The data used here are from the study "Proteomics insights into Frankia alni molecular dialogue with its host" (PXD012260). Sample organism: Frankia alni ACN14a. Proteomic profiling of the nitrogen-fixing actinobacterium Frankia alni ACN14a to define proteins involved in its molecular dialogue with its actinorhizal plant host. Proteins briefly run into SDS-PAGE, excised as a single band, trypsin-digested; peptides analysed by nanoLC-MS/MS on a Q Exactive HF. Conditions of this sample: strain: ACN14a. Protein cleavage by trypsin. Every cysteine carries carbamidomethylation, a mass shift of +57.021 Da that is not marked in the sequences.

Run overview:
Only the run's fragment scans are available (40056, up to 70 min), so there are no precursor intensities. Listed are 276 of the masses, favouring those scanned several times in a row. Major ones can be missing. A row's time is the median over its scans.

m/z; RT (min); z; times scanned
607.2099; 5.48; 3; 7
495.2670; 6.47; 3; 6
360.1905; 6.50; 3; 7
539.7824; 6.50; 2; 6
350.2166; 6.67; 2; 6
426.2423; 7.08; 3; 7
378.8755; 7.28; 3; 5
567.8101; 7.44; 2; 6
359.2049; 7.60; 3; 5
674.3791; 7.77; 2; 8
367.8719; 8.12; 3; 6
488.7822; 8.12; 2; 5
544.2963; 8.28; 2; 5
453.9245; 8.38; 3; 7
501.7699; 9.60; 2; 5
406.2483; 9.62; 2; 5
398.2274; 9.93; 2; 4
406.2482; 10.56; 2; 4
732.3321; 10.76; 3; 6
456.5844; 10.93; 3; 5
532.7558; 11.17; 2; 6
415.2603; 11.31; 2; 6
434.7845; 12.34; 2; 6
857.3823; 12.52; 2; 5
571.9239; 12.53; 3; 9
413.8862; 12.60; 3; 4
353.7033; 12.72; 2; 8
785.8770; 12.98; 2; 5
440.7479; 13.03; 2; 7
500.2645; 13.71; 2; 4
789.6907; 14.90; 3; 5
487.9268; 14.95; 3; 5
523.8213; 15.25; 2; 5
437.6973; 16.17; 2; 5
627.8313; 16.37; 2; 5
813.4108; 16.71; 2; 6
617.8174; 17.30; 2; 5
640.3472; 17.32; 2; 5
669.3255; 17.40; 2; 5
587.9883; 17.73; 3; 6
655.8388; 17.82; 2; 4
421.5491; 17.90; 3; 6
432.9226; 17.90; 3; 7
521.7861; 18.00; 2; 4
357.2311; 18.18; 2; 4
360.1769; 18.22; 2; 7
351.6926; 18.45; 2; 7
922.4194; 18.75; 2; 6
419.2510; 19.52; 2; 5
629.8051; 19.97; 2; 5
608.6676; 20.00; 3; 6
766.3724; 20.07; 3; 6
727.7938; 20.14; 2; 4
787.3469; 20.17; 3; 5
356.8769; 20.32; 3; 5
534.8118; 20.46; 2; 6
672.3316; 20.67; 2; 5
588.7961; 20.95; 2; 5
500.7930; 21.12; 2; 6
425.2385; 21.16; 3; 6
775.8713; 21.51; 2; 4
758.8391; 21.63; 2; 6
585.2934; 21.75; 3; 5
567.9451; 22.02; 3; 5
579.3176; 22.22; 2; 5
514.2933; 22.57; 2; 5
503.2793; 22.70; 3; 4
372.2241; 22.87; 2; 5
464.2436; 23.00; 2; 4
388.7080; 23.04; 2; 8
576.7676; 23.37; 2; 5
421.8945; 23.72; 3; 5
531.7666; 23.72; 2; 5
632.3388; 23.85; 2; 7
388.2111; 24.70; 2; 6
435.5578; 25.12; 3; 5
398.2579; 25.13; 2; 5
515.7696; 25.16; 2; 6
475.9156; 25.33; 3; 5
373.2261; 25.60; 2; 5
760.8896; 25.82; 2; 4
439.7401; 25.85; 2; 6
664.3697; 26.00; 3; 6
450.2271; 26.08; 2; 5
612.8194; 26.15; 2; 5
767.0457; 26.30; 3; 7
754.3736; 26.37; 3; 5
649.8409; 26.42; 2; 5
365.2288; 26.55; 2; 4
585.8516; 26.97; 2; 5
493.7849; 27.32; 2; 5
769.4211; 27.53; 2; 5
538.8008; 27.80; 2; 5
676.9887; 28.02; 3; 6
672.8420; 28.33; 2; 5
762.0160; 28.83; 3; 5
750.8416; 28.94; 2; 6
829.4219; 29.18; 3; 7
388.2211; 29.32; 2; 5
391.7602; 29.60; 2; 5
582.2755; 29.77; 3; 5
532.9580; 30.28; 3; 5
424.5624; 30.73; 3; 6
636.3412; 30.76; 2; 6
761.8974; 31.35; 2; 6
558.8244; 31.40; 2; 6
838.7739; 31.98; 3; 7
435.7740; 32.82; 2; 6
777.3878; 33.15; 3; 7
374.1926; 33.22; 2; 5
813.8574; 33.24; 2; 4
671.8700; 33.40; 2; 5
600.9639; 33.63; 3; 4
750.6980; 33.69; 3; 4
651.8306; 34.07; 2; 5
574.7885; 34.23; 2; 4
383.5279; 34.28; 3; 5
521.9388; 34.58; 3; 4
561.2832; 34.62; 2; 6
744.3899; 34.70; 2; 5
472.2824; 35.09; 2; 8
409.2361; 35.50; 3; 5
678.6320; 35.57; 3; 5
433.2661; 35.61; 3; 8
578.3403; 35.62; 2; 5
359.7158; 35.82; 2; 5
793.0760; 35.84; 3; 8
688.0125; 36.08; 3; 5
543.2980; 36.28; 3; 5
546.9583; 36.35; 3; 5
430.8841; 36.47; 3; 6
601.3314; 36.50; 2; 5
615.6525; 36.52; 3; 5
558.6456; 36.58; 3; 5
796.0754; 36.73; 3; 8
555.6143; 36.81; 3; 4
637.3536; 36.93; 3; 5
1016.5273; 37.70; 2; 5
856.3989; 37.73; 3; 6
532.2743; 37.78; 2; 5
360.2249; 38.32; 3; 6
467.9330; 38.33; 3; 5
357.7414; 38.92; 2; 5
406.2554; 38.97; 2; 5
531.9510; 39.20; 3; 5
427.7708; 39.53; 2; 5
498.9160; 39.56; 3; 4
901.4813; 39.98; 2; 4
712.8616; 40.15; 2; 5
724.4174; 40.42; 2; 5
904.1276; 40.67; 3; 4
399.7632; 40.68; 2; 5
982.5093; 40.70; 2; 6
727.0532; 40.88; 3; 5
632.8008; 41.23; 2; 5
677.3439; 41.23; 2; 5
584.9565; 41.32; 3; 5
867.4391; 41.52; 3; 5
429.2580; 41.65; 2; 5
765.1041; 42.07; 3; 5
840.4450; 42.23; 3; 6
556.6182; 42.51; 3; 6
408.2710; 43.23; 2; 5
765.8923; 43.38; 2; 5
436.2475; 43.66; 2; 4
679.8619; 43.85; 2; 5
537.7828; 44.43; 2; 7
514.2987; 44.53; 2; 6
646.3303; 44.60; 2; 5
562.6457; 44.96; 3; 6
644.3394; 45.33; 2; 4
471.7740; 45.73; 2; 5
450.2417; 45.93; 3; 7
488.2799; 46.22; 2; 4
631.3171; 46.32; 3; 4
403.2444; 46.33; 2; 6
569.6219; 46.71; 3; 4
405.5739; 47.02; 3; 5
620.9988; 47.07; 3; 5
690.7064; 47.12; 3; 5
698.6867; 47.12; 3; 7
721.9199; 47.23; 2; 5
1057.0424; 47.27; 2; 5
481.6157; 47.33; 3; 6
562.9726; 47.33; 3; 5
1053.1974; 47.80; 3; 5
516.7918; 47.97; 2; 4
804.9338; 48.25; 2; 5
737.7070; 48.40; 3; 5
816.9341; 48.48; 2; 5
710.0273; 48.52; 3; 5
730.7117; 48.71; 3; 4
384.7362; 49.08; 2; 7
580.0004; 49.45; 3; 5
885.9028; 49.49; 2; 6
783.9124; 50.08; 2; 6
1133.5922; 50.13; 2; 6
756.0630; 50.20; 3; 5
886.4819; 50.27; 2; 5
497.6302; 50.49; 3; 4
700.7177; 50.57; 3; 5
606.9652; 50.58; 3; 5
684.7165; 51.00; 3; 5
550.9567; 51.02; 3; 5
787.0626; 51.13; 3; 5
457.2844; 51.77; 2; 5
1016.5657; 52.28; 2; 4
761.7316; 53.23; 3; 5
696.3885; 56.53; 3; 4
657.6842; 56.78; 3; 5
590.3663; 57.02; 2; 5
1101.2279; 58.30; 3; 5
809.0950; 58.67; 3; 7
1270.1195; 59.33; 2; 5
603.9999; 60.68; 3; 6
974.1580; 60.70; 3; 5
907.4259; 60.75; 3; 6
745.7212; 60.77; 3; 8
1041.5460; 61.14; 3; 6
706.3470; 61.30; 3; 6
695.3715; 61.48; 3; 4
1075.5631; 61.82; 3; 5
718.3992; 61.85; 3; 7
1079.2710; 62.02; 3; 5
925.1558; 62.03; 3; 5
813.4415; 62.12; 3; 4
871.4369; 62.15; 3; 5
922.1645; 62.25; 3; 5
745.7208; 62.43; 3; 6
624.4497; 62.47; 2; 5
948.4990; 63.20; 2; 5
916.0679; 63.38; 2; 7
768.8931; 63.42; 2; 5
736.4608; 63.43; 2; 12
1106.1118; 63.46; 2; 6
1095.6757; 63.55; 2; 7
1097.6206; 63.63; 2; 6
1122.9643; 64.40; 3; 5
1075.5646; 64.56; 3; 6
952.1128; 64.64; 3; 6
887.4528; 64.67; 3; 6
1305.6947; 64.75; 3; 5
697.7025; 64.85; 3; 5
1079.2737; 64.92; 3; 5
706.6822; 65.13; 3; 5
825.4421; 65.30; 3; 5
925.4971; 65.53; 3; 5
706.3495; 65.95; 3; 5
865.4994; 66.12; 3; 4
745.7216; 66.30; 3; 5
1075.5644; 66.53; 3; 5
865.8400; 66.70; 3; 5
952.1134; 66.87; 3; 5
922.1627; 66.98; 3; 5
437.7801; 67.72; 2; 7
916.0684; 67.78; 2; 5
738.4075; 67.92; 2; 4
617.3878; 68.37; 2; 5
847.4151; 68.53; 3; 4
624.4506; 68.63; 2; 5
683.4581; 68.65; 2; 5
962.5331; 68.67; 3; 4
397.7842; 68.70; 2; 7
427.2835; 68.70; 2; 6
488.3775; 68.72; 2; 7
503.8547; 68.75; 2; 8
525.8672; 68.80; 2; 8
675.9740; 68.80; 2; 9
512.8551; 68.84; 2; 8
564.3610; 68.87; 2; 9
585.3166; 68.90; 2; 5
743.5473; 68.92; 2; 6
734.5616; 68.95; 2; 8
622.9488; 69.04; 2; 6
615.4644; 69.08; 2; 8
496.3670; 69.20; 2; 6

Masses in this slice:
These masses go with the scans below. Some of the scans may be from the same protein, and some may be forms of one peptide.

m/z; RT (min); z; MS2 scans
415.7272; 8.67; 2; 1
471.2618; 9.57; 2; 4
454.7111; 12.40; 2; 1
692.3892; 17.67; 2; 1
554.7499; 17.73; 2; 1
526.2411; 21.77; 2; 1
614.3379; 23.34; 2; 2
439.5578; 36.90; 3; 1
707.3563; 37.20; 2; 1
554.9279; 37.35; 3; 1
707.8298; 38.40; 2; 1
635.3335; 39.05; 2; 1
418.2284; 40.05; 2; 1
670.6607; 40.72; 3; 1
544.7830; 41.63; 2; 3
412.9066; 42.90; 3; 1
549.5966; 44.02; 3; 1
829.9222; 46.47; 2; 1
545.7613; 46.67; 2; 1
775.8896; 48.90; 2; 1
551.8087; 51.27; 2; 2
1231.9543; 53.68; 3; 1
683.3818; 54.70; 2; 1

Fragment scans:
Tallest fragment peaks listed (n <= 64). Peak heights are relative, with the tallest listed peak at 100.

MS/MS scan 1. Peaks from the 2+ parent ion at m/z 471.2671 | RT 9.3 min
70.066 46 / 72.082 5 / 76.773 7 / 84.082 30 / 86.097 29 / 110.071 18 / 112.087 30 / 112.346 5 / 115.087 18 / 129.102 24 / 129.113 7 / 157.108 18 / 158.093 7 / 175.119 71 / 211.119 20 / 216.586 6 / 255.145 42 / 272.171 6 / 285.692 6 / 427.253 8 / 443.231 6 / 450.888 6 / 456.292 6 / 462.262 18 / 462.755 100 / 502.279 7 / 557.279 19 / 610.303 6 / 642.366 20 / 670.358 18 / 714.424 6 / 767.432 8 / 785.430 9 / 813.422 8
Marked peaks:
mz,ion
70.066,immonium P
86.097,immonium L/I
112.087,immonium R-17
129.113,a1
157.108,y1-18
158.093,y1-17
175.119,y1
255.145,y2-17
272.171,y2
443.231,b4
462.262,precursor-18^2
462.755,precursor-17^2
557.279,b5
642.366,a6
670.358,b6
785.430,y7
Ranking:
  RGTQNLPR (0.99)

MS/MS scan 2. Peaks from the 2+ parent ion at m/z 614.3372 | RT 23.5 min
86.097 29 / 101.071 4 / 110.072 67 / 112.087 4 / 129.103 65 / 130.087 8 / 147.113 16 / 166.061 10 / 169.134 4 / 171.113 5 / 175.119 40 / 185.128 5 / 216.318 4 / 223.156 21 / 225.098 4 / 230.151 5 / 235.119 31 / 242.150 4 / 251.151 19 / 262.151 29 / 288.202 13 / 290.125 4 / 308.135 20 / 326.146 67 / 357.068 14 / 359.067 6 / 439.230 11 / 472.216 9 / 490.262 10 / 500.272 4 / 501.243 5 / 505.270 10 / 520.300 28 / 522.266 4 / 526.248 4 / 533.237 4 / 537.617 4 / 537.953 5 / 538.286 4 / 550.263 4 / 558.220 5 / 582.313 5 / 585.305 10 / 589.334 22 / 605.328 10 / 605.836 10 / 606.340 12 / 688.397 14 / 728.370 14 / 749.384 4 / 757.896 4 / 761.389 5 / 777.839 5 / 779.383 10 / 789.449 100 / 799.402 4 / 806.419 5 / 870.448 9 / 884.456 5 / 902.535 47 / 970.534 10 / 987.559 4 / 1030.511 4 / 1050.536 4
Marked peaks:
mz,ion
86.097,immonium L/I
110.072,immonium H
112.087,immonium R-17
175.119,y1
223.156,internal HI-28
225.098,internal SH
251.151,internal HI
262.151,y2
308.135,b3-18
326.146,b3
439.230,b4
490.262,y4
520.300,y9^2
522.266,b5-18
589.334,y5
605.328,precursor-18^2
688.397,y6
789.449,y7
902.535,y8
Ranking:
  TSHITVVVESR (0.99)

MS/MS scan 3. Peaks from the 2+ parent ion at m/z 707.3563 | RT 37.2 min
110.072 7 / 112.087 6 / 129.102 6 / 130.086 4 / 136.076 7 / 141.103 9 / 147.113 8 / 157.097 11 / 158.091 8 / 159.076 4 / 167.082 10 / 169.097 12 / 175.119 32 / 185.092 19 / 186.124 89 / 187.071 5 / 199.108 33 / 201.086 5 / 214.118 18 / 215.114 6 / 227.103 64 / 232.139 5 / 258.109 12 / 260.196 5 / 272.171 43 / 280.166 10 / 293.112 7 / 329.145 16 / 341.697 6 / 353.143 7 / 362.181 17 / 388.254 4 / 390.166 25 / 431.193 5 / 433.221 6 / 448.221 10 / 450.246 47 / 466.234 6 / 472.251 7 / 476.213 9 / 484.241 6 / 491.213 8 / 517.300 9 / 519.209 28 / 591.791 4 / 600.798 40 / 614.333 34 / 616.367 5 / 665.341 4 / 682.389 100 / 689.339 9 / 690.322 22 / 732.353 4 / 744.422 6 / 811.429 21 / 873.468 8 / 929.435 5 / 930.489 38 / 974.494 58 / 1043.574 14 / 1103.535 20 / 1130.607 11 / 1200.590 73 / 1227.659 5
Marked peaks:
mz,ion
112.087,immonium R-17
136.076,immonium Y
158.091,y1-17
175.119,y1
186.124,a2
199.108,internal PE-28
201.086,internal AE
214.118,b2
227.103,internal PE
272.171,y2
293.112,internal EY
341.697,y6^2
390.166,internal PEY
472.251,y4
519.209,internal PEYE
591.791,y10-18^2
600.798,y10^2
682.389,y6
811.429,y7
974.494,y8
1103.535,y9
1200.590,y10
Ranking:
  NVPEYEPIAEPR (0.99)

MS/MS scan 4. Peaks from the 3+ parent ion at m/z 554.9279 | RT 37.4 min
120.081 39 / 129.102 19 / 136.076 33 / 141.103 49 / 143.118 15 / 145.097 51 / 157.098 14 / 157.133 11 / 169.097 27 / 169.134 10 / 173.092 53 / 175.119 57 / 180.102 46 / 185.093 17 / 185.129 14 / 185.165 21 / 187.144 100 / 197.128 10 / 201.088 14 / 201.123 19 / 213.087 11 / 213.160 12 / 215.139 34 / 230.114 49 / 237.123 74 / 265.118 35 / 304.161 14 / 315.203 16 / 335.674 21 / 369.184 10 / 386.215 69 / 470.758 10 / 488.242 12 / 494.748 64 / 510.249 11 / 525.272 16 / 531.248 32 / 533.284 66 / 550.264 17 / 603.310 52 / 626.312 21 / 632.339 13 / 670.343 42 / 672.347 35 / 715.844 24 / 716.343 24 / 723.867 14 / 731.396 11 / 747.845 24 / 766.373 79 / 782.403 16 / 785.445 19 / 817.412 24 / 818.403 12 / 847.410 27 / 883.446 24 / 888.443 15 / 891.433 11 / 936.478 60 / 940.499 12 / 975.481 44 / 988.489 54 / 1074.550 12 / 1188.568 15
Marked peaks:
mz,ion
120.081,immonium F
141.103,a2
169.097,b2
175.119,y1
335.674,y5^2
369.184,y3-17
386.215,y3
488.242,y8^2
531.248,y14^3
533.284,y4
670.343,y5
715.844,y13-64^2
716.343,y13-64^2 13C
747.845,y13^2
817.412,y6
888.443,y7
975.481,y8
1074.550,y9
Ranking:
  APSGM[Oxidation]EVSAFHFPNR (0.99)
Looks chimeric with: TYVIAEPCVDVKDR, charge 3, m/z 555.61; its peaks: b2 265.118, y5 632.339, y7 891.433, y8 988.489, y10 1188.568

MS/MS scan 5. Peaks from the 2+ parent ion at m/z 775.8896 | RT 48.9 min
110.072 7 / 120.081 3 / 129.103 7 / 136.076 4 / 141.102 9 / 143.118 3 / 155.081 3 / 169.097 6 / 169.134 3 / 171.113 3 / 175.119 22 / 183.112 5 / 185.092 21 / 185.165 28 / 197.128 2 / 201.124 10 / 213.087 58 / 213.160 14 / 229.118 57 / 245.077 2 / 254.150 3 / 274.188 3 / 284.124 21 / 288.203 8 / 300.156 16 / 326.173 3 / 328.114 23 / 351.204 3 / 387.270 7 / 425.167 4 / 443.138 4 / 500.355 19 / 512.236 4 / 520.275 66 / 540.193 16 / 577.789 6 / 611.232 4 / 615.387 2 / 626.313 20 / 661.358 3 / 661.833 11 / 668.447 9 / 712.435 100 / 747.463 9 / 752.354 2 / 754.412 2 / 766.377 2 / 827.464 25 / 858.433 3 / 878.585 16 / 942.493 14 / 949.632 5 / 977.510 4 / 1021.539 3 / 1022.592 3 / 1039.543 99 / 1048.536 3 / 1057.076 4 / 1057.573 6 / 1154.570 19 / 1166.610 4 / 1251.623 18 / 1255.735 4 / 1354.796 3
Marked peaks:
mz,ion
141.102,internal AP-28
169.097,internal AP
175.119,y1
185.092,internal PD-28
185.165,internal LV-28
201.124,a2
213.087,internal PD
213.160,internal LV
229.118,b2
284.124,internal DAP
288.203,y2
300.156,b3
326.173,internal PDL
328.114,internal DPD
387.270,y3
425.167,internal PDPD
443.138,internal DPDD
500.355,y4
512.236,b5
520.275,y9^2
540.193,internal PDPDD
577.789,y10^2
615.387,y5
626.313,y11^2
661.833,y12^2
712.435,y6
827.464,y7
942.493,y8
1021.539,y9-18
1039.543,y9
1154.570,y10
1251.623,y11
Ranking:
  LDAPDPDDPDLVIR (0.99)

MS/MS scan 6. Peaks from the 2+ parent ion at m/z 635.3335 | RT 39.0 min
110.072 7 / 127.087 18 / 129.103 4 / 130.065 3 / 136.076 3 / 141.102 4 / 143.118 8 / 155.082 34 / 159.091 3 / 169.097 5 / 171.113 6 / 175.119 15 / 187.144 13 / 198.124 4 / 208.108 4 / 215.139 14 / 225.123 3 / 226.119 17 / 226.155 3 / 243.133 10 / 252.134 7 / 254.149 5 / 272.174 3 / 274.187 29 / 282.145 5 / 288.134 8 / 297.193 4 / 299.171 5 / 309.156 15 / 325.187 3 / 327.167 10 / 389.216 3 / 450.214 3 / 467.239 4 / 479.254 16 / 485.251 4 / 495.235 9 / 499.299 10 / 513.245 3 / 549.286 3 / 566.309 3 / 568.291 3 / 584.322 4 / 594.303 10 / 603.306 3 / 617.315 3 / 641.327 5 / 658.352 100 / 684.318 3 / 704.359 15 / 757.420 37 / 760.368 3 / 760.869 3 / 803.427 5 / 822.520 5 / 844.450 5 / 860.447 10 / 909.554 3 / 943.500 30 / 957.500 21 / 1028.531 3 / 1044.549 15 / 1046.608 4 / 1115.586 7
Marked peaks:
mz,ion
127.087,a2
141.102,internal PA-28
155.082,b2
159.091,immonium W
169.097,internal PA
175.119,y1
198.124,a3
208.108,b3-18
226.119,b3
274.187,y2
288.134,internal TW
299.171,a4
309.156,b4-18
327.167,b4
485.251,a5
495.235,b5-18
513.245,b5
549.286,y10-18^2
594.303,b6-18
641.327,y6-17
658.352,y6
757.420,y7
943.500,y8
1044.549,y9
1115.586,y10
Ranking:
  GPATWVPASEVR (0.99)

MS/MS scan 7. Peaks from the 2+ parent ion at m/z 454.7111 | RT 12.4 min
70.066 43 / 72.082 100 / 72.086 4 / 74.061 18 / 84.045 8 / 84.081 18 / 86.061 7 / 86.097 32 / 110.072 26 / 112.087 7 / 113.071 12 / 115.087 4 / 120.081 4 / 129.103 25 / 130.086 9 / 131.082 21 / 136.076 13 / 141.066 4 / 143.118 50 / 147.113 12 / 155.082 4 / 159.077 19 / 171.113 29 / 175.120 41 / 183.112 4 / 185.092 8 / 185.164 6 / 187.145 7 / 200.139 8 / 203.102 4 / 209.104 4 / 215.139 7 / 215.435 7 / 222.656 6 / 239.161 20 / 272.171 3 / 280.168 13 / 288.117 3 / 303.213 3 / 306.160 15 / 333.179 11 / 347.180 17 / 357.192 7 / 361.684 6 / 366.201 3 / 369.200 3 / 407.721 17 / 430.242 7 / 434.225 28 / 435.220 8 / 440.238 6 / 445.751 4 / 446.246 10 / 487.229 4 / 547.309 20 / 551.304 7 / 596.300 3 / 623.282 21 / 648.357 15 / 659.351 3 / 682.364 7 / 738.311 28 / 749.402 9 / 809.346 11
Marked peaks:
mz,ion
72.082,immonium V
74.061,immonium T
84.045,immonium E-18
112.087,immonium R-17
143.118,a2
171.113,b2
175.120,y1
306.160,y2
623.282,y5
738.311,y6
809.346,y7
Ranking:
  VADSTEMR (0.99)

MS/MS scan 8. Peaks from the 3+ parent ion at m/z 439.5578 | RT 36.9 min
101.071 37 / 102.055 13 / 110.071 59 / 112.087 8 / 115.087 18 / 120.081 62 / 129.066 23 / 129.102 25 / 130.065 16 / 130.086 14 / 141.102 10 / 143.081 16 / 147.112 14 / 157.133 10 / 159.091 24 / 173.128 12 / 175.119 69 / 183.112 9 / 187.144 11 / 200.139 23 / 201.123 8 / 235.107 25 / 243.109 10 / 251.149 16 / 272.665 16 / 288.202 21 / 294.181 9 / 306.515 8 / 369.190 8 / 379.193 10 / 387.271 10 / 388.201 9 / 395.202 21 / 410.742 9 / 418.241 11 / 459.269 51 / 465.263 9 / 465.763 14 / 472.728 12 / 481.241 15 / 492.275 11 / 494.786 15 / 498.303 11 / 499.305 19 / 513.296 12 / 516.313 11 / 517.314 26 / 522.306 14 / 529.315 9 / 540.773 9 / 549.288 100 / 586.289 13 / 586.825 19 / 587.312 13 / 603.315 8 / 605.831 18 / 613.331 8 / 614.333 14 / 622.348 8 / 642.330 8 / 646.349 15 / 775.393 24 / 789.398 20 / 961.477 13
Marked peaks:
mz,ion
101.071,a2
102.055,immonium E
112.087,immonium R-17
129.066,b2
159.091,immonium W
175.119,y1
243.109,b3
379.193,y6-18^2
388.201,y6^2
418.241,y3
472.728,y7-17^2
481.241,y7^2
517.314,y4
586.289,y9-17^2
646.349,y5
775.393,y6
961.477,y7
Ranking:
  GANLWEEVKDR (0.99)

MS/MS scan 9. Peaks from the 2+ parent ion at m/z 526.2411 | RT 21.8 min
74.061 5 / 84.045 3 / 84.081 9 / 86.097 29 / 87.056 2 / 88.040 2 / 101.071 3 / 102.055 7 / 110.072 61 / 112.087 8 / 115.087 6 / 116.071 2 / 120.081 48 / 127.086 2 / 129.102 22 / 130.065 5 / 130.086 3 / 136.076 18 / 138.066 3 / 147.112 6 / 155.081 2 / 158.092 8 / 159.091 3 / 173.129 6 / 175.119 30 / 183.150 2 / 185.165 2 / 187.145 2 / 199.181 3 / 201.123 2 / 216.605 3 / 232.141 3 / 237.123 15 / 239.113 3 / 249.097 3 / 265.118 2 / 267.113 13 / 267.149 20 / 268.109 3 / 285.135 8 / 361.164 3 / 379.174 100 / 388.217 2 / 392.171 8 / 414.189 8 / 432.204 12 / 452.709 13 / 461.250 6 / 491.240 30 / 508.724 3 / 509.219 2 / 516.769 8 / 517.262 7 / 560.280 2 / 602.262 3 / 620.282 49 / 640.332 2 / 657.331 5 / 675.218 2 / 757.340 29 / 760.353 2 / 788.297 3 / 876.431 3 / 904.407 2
Marked peaks:
mz,ion
84.045,immonium E-18
102.055,immonium E
110.072,immonium H
112.087,immonium R-17
120.081,immonium F
158.092,y1-17
175.119,y1
232.141,y2
267.149,a2
285.135,internal FH
379.174,y6^2
392.171,y3
414.189,b3-18
432.204,b3
452.709,y7^2
491.240,y4
620.282,y5
757.340,y6
904.407,y7
Ranking:
  FFHEVCGR (0.99)

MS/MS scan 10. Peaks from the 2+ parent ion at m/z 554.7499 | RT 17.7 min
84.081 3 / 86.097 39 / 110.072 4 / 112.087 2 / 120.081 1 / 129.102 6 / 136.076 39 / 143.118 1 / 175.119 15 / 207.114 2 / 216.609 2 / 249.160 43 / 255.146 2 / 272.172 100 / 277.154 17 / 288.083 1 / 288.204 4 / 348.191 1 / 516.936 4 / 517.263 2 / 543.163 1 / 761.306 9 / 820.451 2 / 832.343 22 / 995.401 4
Marked peaks:
mz,ion
86.097,immonium L/I
112.087,immonium R-17
136.076,immonium Y
175.119,y1
249.160,a2
255.146,y2-17
272.172,y2
277.154,b2
348.191,b3
761.306,y7
832.343,y8
995.401,y9
Ranking:
  IYAGSDDDPR (0.99)

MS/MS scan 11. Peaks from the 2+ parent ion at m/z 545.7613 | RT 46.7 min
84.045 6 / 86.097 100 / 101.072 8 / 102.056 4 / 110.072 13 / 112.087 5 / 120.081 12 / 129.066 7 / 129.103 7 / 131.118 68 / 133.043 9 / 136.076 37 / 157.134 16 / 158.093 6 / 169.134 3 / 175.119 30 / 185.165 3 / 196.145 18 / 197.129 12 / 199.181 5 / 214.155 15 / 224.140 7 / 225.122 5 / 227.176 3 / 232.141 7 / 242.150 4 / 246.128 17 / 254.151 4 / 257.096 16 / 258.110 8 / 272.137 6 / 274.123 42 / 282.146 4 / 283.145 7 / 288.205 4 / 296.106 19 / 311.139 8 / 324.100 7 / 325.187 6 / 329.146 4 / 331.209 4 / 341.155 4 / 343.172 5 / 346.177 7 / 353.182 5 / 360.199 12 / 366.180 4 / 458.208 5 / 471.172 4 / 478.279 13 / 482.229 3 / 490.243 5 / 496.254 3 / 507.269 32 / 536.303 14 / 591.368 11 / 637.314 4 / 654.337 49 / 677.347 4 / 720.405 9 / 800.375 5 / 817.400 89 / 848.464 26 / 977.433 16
Marked peaks:
mz,ion
86.097,immonium L/I
112.087,immonium R-17
120.081,immonium F
133.043,immonium C(cam)
136.076,immonium Y
158.093,y1-17
175.119,y1
246.128,a2
272.137,y2-17
274.123,b2
283.145,internal YF-28
296.106,internal CY-28
311.139,internal YF
324.100,internal CY
343.172,y3-17
360.199,y3
366.180,internal FFA
458.208,internal YFF
471.172,internal CYF
490.243,y4-17
507.269,y4
637.314,y5-17
654.337,y5
800.375,y6-17
817.400,y6
977.433,y7
Ranking:
  LCYFFANR (0.99)
Looks chimeric with: QLGAEIFVGR, charge 2, m/z 545.31; its peaks: y2 232.141, b2 242.150, y3 331.209, y4 478.279, y6 720.405, y8 848.464

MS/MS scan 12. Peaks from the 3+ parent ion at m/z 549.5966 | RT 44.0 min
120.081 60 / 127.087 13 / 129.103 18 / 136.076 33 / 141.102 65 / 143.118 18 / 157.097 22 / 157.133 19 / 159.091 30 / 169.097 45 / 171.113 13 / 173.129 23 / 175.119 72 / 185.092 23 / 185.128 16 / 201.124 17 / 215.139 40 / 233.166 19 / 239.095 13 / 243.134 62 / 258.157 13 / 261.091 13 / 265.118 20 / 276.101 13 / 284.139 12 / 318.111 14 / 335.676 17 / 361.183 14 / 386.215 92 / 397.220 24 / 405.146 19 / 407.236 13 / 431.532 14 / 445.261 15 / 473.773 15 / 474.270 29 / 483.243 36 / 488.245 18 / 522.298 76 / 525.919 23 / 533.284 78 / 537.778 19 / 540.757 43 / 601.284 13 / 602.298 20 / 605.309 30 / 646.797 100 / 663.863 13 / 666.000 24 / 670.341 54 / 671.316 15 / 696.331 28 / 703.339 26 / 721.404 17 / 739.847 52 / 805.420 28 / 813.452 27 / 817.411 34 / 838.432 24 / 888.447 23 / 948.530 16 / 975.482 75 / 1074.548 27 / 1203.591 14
Against scan 4, the neutral mass is about 15.99 Da lighter. The peaks in common include that scan's y4, y5, y5^2, y6, y7, y8, y8^2 and y9. Moved by the same mass, divided by the ion's charge: scan 4's y13^2 to 739.847, y14^3 to 525.919.
Marked peaks:
mz,ion
120.081,immonium F
141.102,a2
157.097,internal PS-28
169.097,b2
175.119,y1
185.092,internal PS
261.091,internal ME
276.101,internal SGM
318.111,internal GME
335.676,y5^2
386.215,y3
405.146,internal SGME
488.245,y8^2
525.919,y14^3
533.284,y4
537.778,y9^2
602.298,y10^2
670.341,y5
696.331,y12^2
739.847,y13^2
817.411,y6
888.447,y7
975.482,y8
1074.548,y9
1203.591,y10
Ranking:
  APSGMEVSAFHFPNR (0.99)

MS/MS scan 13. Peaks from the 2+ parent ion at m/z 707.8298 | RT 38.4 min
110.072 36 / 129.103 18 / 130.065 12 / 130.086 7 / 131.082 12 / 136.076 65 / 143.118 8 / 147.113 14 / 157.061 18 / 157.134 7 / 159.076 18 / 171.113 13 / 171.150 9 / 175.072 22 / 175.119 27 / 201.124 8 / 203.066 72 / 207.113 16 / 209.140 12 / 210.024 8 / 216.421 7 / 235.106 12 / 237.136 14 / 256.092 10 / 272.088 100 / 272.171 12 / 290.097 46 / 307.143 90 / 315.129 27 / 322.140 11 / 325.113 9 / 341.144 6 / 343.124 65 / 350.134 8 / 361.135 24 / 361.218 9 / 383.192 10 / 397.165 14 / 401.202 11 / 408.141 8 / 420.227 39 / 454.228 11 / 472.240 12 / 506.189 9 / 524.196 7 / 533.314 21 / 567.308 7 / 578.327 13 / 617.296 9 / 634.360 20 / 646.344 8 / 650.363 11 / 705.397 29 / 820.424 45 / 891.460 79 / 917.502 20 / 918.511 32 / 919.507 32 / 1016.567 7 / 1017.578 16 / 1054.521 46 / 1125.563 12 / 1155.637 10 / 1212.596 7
Marked peaks:
mz,ion
129.103,y1-18
130.086,y1-17
131.082,internal SA-28
136.076,immonium Y
147.113,y1
159.076,internal SA
175.072,a2
203.066,b2
207.113,internal AY-28
235.106,internal AY
272.088,b3-18
290.097,b3
307.143,y2
322.140,internal SAY
343.124,b4-18
350.134,internal YAD
361.135,b4
401.202,internal DATL
420.227,y3
506.189,b5-18
524.196,b5
533.314,y4
634.360,y5
705.397,y6
820.424,y7
891.460,y8
1054.521,y9
1125.563,y10
1212.596,y11
Ranking:
  SDSAYADATLICK (0.99)

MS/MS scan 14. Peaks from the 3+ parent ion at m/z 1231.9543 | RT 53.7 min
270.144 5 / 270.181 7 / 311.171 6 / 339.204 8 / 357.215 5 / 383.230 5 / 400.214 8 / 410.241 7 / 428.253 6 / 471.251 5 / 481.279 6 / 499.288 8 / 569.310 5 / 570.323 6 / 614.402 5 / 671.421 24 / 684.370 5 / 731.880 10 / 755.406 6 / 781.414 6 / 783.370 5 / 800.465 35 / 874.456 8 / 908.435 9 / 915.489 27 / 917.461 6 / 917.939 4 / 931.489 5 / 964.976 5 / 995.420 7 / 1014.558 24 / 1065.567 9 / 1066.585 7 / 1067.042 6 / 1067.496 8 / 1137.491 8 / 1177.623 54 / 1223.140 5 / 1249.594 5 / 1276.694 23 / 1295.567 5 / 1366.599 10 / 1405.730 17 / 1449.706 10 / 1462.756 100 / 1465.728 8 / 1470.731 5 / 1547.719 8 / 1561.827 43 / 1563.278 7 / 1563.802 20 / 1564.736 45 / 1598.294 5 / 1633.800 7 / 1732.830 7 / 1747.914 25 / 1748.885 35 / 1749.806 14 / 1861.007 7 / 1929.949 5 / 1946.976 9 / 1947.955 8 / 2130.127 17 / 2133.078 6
Marked peaks:
mz,ion
270.144,internal PAT
270.181,b3
339.204,b4-18
357.215,b4
383.230,internal PATL
410.241,b5-18
428.253,b5
481.279,b6-18
499.288,b6
569.310,internal PATLW
570.323,b7
614.402,y5
671.421,y6
684.370,b8
731.880,y13^2
755.406,b9
781.414,y14^2
800.465,y7
874.456,y15^2
908.435,b19-18^2
915.489,y8
964.976,b20-18^2
1014.558,y9
1065.567,y19^2
1177.623,y10
1223.140,y22^2
1249.594,b13
1276.694,y11
1405.730,y12
1449.706,b15
1462.756,y13
1547.719,b16-17
1561.827,y14
1564.736,b16
1598.294,y29^2
1633.800,y30^2
1732.830,b18
1747.914,y15
1861.007,y16
1929.949,b20-17
1946.976,b20
2130.127,y19
Ranking:
  VVASAAANAENNHSLDPATLWVGEVYVDEGPTLKR (0.99)

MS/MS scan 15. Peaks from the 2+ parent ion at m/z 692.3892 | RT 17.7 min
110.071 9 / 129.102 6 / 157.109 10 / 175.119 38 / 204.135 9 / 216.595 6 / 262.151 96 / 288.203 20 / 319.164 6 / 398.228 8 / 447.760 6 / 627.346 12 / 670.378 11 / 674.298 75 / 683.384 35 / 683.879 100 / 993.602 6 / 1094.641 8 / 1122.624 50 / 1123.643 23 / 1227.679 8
Marked peaks:
mz,ion
110.071,immonium H
157.109,y1-18
175.119,y1
262.151,y2
398.228,b7^2
447.760,b8^2
670.378,y6-18
683.384,precursor-18^2
683.879,precursor-17^2
993.602,b9
1122.624,b10
1227.679,y11
Ranking:
  RTSHITVVVESR (0.99)

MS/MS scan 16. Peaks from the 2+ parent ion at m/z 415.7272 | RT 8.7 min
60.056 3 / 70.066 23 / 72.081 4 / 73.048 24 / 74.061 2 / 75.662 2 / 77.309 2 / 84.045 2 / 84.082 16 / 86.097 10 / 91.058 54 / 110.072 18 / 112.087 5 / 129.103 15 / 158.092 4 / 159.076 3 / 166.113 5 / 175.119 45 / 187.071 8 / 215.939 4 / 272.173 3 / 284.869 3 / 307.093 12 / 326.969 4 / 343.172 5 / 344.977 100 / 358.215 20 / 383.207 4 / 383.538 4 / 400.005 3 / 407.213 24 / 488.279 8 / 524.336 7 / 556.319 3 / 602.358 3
Marked peaks: none
Ranking: no confident match

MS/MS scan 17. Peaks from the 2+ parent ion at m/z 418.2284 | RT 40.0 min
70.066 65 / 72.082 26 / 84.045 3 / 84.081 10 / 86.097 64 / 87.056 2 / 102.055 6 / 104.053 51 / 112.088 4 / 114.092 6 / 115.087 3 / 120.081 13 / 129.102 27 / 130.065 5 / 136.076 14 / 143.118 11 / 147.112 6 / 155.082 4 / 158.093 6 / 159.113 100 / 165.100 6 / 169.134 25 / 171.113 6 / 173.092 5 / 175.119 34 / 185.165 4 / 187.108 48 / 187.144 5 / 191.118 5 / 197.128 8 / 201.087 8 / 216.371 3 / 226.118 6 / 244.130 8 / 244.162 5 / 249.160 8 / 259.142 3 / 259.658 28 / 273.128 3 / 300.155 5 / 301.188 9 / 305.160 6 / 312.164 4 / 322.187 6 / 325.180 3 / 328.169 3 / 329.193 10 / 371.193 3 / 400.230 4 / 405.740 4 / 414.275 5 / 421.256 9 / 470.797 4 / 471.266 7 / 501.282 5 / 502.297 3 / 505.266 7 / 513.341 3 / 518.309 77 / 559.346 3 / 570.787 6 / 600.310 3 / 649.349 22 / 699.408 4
Marked peaks:
mz,ion
70.066,immonium P
72.082,immonium V
104.053,immonium M
112.088,immonium R-17
120.081,immonium F
158.093,y1-17
159.113,a2
169.134,internal PV-28
175.119,y1
187.108,b2
197.128,internal PV
259.658,y4^2
305.160,y2-17
322.187,y2
325.180,y5^2
328.169,internal VMP
421.256,y3
501.282,y4-17
518.309,y4
649.349,y5
Ranking:
  SVMPVFR (0.99)

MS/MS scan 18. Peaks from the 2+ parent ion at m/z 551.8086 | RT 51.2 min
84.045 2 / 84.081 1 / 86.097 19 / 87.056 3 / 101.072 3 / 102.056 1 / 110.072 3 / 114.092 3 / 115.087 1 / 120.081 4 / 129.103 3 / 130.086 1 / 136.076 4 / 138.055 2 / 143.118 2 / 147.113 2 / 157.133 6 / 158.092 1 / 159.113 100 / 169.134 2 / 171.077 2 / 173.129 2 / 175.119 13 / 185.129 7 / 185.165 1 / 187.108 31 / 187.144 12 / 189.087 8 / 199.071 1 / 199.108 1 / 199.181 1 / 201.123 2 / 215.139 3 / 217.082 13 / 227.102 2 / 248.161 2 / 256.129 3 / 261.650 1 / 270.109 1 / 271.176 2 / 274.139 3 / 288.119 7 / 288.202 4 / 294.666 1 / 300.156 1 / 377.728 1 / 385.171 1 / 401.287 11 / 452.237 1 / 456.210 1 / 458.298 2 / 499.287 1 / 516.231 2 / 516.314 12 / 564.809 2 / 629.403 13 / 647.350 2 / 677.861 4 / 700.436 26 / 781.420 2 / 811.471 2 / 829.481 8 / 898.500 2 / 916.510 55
Marked peaks:
mz,ion
84.045,immonium E-18
86.097,immonium L/I
102.056,immonium E
157.133,internal AL-28
158.092,y1-17
159.113,a2
175.119,y1
185.129,internal AL
187.108,b2
189.087,internal SE-28
199.071,internal SE-18
217.082,internal SE
256.129,b3-18
270.109,internal SEA-18
271.176,y2-17
274.139,b3
288.119,internal SEA
288.202,y2
300.156,internal ALD
385.171,b4-18
401.287,y3
456.210,b5-18
499.287,y4-17
516.314,y4
629.403,y5
700.436,y6
811.471,y7-18
829.481,y7
898.500,y8-18
916.510,y8
Ranking:
  SVSEALDILR (0.99)

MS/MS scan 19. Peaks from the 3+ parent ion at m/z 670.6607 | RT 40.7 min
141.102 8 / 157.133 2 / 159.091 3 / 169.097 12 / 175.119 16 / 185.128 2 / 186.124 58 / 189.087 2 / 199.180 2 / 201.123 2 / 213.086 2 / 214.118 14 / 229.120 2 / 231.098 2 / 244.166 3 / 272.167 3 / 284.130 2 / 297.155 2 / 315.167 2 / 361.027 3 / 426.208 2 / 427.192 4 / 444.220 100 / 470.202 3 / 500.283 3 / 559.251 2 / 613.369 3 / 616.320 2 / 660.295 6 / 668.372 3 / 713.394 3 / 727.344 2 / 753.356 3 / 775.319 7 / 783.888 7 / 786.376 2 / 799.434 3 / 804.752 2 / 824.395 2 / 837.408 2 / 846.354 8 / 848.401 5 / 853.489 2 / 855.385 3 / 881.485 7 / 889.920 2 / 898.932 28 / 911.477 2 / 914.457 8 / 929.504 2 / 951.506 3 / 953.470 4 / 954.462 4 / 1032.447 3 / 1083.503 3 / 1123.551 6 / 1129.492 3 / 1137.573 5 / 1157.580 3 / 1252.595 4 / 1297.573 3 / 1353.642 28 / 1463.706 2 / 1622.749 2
Marked peaks:
mz,ion
141.102,internal PA-28
159.091,immonium W
169.097,internal PA
175.119,y1
186.124,a2
201.123,internal VT
213.086,internal DP
214.118,b2
231.098,internal TE
297.155,b3-18
315.167,b3
426.208,y4-18
427.192,y4-17
444.220,y4
470.202,internal PWAD
500.283,internal TELR
559.251,y5
660.295,y6
713.394,b6
727.344,y13^2
775.319,y7
783.888,b14^2
846.354,y8
848.401,y15^2
853.489,a8
881.485,b8
889.920,y16-18^2
898.932,y16^2
1032.447,y9
1129.492,y10
1297.573,y12
Ranking:
  NVTELRPAPWADTDPGDR (0.99)

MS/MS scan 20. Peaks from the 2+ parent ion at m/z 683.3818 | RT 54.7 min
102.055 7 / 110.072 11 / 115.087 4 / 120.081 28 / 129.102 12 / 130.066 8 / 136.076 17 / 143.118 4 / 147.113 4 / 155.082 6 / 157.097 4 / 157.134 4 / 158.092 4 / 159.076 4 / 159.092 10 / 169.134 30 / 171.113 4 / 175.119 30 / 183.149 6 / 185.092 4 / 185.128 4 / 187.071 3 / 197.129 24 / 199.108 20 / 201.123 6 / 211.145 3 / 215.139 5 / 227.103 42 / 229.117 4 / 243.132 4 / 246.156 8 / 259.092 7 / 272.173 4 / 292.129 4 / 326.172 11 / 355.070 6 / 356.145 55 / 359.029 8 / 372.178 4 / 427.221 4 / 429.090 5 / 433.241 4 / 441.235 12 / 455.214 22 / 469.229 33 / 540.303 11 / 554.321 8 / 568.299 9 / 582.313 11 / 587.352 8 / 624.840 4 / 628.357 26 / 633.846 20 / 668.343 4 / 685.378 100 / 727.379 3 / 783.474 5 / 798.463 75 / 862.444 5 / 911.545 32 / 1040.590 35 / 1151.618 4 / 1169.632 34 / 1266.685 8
Marked peaks:
mz,ion
102.055,immonium E
143.118,internal LG-28
155.082,internal GP
158.092,y1-17
159.092,immonium W
169.134,a2
171.113,internal LG
175.119,y1
197.129,b2
199.108,internal PE-28
215.139,internal EI-28
227.103,internal PE
243.132,internal EI
246.156,y2
259.092,internal EE
326.172,b3
356.145,internal PEE
372.178,internal EEI
427.221,a4
455.214,b4
469.229,internal PEEI
540.303,a5
568.299,b5
582.313,internal PEEIL
624.840,y11-18^2
628.357,y5
633.846,y11^2
685.378,y6
798.463,y7
911.545,y8
1040.590,y9
1151.618,y10-18
1169.632,y10
1266.685,y11
Ranking:
  VPEEILGPWVAR (0.99)

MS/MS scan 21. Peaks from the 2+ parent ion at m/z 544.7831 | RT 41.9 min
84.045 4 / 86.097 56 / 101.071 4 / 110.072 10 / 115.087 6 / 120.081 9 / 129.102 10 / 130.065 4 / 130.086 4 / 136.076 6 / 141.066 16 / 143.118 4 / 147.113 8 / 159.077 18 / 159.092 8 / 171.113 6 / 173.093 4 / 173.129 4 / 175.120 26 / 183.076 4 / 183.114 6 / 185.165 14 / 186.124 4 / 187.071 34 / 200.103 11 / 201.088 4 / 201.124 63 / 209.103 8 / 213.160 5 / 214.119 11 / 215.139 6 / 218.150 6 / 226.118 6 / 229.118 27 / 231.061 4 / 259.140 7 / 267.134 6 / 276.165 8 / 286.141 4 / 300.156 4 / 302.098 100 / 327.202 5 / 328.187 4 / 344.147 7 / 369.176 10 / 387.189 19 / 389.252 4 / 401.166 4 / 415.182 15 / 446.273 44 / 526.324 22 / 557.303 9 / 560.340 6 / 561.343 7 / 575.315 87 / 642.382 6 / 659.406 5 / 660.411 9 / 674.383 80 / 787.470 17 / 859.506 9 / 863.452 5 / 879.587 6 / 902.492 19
Marked peaks:
mz,ion
84.045,immonium E-18
86.097,immonium L/I
143.118,internal GL-28
159.077,a2
171.113,internal GL
175.120,y1
185.165,internal LV-28
187.071,b2
201.124,internal DL-28
213.160,internal LV
215.139,internal LT
229.118,internal DL
231.061,internal DD
259.140,y2-17
276.165,y2
286.141,internal VEG
300.156,internal EGL
302.098,b3
328.187,internal DLV
344.147,internal DDL
387.189,a4
389.252,y3
415.182,b4
446.273,y4
557.303,y5-18
575.315,y5
674.383,y6
787.470,y7
902.492,y8
Ranking:
  ADDLVEGLTR (0.99)

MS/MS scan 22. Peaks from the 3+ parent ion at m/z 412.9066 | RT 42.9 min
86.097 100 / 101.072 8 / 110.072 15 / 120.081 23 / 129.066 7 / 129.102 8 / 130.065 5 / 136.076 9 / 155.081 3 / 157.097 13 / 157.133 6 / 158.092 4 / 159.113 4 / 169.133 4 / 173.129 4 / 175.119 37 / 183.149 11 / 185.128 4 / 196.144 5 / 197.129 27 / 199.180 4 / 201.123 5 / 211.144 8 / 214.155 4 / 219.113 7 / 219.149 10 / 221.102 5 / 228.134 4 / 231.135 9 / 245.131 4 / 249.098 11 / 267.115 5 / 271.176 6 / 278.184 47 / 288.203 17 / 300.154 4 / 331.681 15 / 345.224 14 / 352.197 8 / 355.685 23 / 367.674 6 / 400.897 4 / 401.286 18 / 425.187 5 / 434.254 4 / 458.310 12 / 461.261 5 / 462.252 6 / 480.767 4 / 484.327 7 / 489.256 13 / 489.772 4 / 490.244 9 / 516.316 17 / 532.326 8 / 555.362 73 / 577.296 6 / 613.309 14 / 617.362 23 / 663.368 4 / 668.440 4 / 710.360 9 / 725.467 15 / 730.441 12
Marked peaks:
mz,ion
86.097,immonium L/I
101.072,a1
110.072,immonium H
158.092,y1-17
175.119,y1
214.155,a2
245.131,b4-18^2
271.176,y2-17
288.203,y2
352.197,b3-18
401.286,y3
434.254,y7^2
489.256,b4-18
489.772,y8-17^2
490.244,b4-17
516.316,y4
617.362,y5
730.441,y6
Ranking:
  QIQHLTDLLR (0.99)
Looks chimeric with: VGLPLVAR, charge 2, m/z 412.77; its peaks: b2 157.097, y3 345.224, y4 458.310, y5 555.362, y7 725.467

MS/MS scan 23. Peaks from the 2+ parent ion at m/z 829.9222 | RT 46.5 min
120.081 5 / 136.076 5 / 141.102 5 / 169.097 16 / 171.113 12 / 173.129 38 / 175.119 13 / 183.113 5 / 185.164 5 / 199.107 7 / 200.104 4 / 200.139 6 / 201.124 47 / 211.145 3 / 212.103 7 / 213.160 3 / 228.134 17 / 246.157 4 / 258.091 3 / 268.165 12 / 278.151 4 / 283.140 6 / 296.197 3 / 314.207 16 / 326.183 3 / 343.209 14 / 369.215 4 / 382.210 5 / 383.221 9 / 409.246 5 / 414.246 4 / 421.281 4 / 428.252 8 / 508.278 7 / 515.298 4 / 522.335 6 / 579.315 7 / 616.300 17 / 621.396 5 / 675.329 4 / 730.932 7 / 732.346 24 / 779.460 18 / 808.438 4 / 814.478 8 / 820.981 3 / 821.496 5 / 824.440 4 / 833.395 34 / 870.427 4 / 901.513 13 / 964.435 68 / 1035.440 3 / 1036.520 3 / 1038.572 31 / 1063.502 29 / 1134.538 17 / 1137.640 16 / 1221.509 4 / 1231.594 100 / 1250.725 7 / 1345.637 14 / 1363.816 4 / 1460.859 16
Marked peaks:
mz,ion
141.102,internal PA-28
169.097,internal PA
171.113,internal AV
173.129,a2
175.119,y1
183.113,b2-18
200.139,internal LN-28
201.124,b2
212.103,internal NP
228.134,internal LN
246.157,y2
268.165,internal PAV
283.140,internal NPA
296.197,b3-18
314.207,b3
326.183,y3-17
343.209,y3
382.210,internal NPAV
414.246,y4
428.252,b4
508.278,b5-17
515.298,y5
579.315,b6-17
616.300,y12^2
675.329,y6
732.346,y7
808.438,b8-18
833.395,y8
964.435,y9
1063.502,y10
1134.538,y11
1231.594,y12
1345.637,y13
Ranking:
  SLLNPAVMTGCTAPAR (0.99)

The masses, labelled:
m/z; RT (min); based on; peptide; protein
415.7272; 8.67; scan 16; unknown; -
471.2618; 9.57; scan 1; RGTQNLPR; MrfA-like Zn-binding domain-containing protein (Q0RU05)
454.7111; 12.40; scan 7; VADSTEMR; MrfA-like Zn-binding domain-containing protein (Q0RU05)
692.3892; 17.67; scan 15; RTSHITVVVESR; rplV
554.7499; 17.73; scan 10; IYAGSDDDPR; MrfA-like Zn-binding domain-containing protein (Q0RU05)
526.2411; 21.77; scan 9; FFHEVCGR; MrfA-like Zn-binding domain-containing protein (Q0RU05)
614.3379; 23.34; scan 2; TSHITVVVESR; rplV
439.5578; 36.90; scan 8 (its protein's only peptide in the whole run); GANLWEEVKDR; pstB (rests on one peptide)
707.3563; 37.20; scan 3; NVPEYEPIAEPR; MrfA-like Zn-binding domain-containing protein (Q0RU05)
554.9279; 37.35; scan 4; APSGM[Oxidation]EVSAFHFPNR; Uncharacterized protein (Q0RRE2)
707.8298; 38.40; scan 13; SDSAYADATLICK; Uncharacterized protein (Q0RRE2)
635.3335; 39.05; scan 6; GPATWVPASEVR; MrfA-like Zn-binding domain-containing protein (Q0RU05)
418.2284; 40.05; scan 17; SVMPVFR; MrfA-like Zn-binding domain-containing protein (Q0RU05)
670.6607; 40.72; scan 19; NVTELRPAPWADTDPGDR; MrfA-like Zn-binding domain-containing protein (Q0RU05)
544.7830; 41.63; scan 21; ADDLVEGLTR; rplV
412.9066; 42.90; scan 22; QIQHLTDLLR; DNA 3'-5' helicase (Q0REX7)
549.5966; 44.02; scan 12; APSGMEVSAFHFPNR; Uncharacterized protein (Q0RRE2)
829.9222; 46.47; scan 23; SLLNPAVMTGCTAPAR; Uncharacterized protein (Q0RRE2)
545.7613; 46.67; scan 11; LCYFFANR; Uncharacterized protein (Q0RRE2)
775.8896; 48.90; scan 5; LDAPDPDDPDLVIR; MrfA-like Zn-binding domain-containing protein (Q0RU05)
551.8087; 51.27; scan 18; SVSEALDILR; rplV
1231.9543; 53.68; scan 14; VVASAAANAENNHSLDPATLWVGEVYVDEGPTLKR; rplV
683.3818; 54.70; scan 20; VPEEILGPWVAR; MrfA-like Zn-binding domain-containing protein (Q0RU05)

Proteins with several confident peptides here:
- Scans 1, 3, 5, 6, 7, 9, 10, 17, 19 and 20: 10 peptides of MrfA-like Zn-binding domain-containing protein (FRAAL0263, Q0RU05). These scans cover residues 46-57, 69-86, 135-142, 221-228, 302-308, 406-419, 425-436, 444-463 and 525-534 of its 641 residues.
- Scans 2, 14, 15, 18 and 21: 5 peptides of Large ribosomal subunit protein uL22 (rplV, Q0RRR6). These scans cover residues 2-11, 42-51, 64-98 and 113-124 of its 141 residues.
- Scans 4, 11, 12, 13 and 23: 4 peptides of Uncharacterized protein (FRAAL1216, Q0RRE2). These scans cover residues 275-318 and 360-367 of its 403 residues.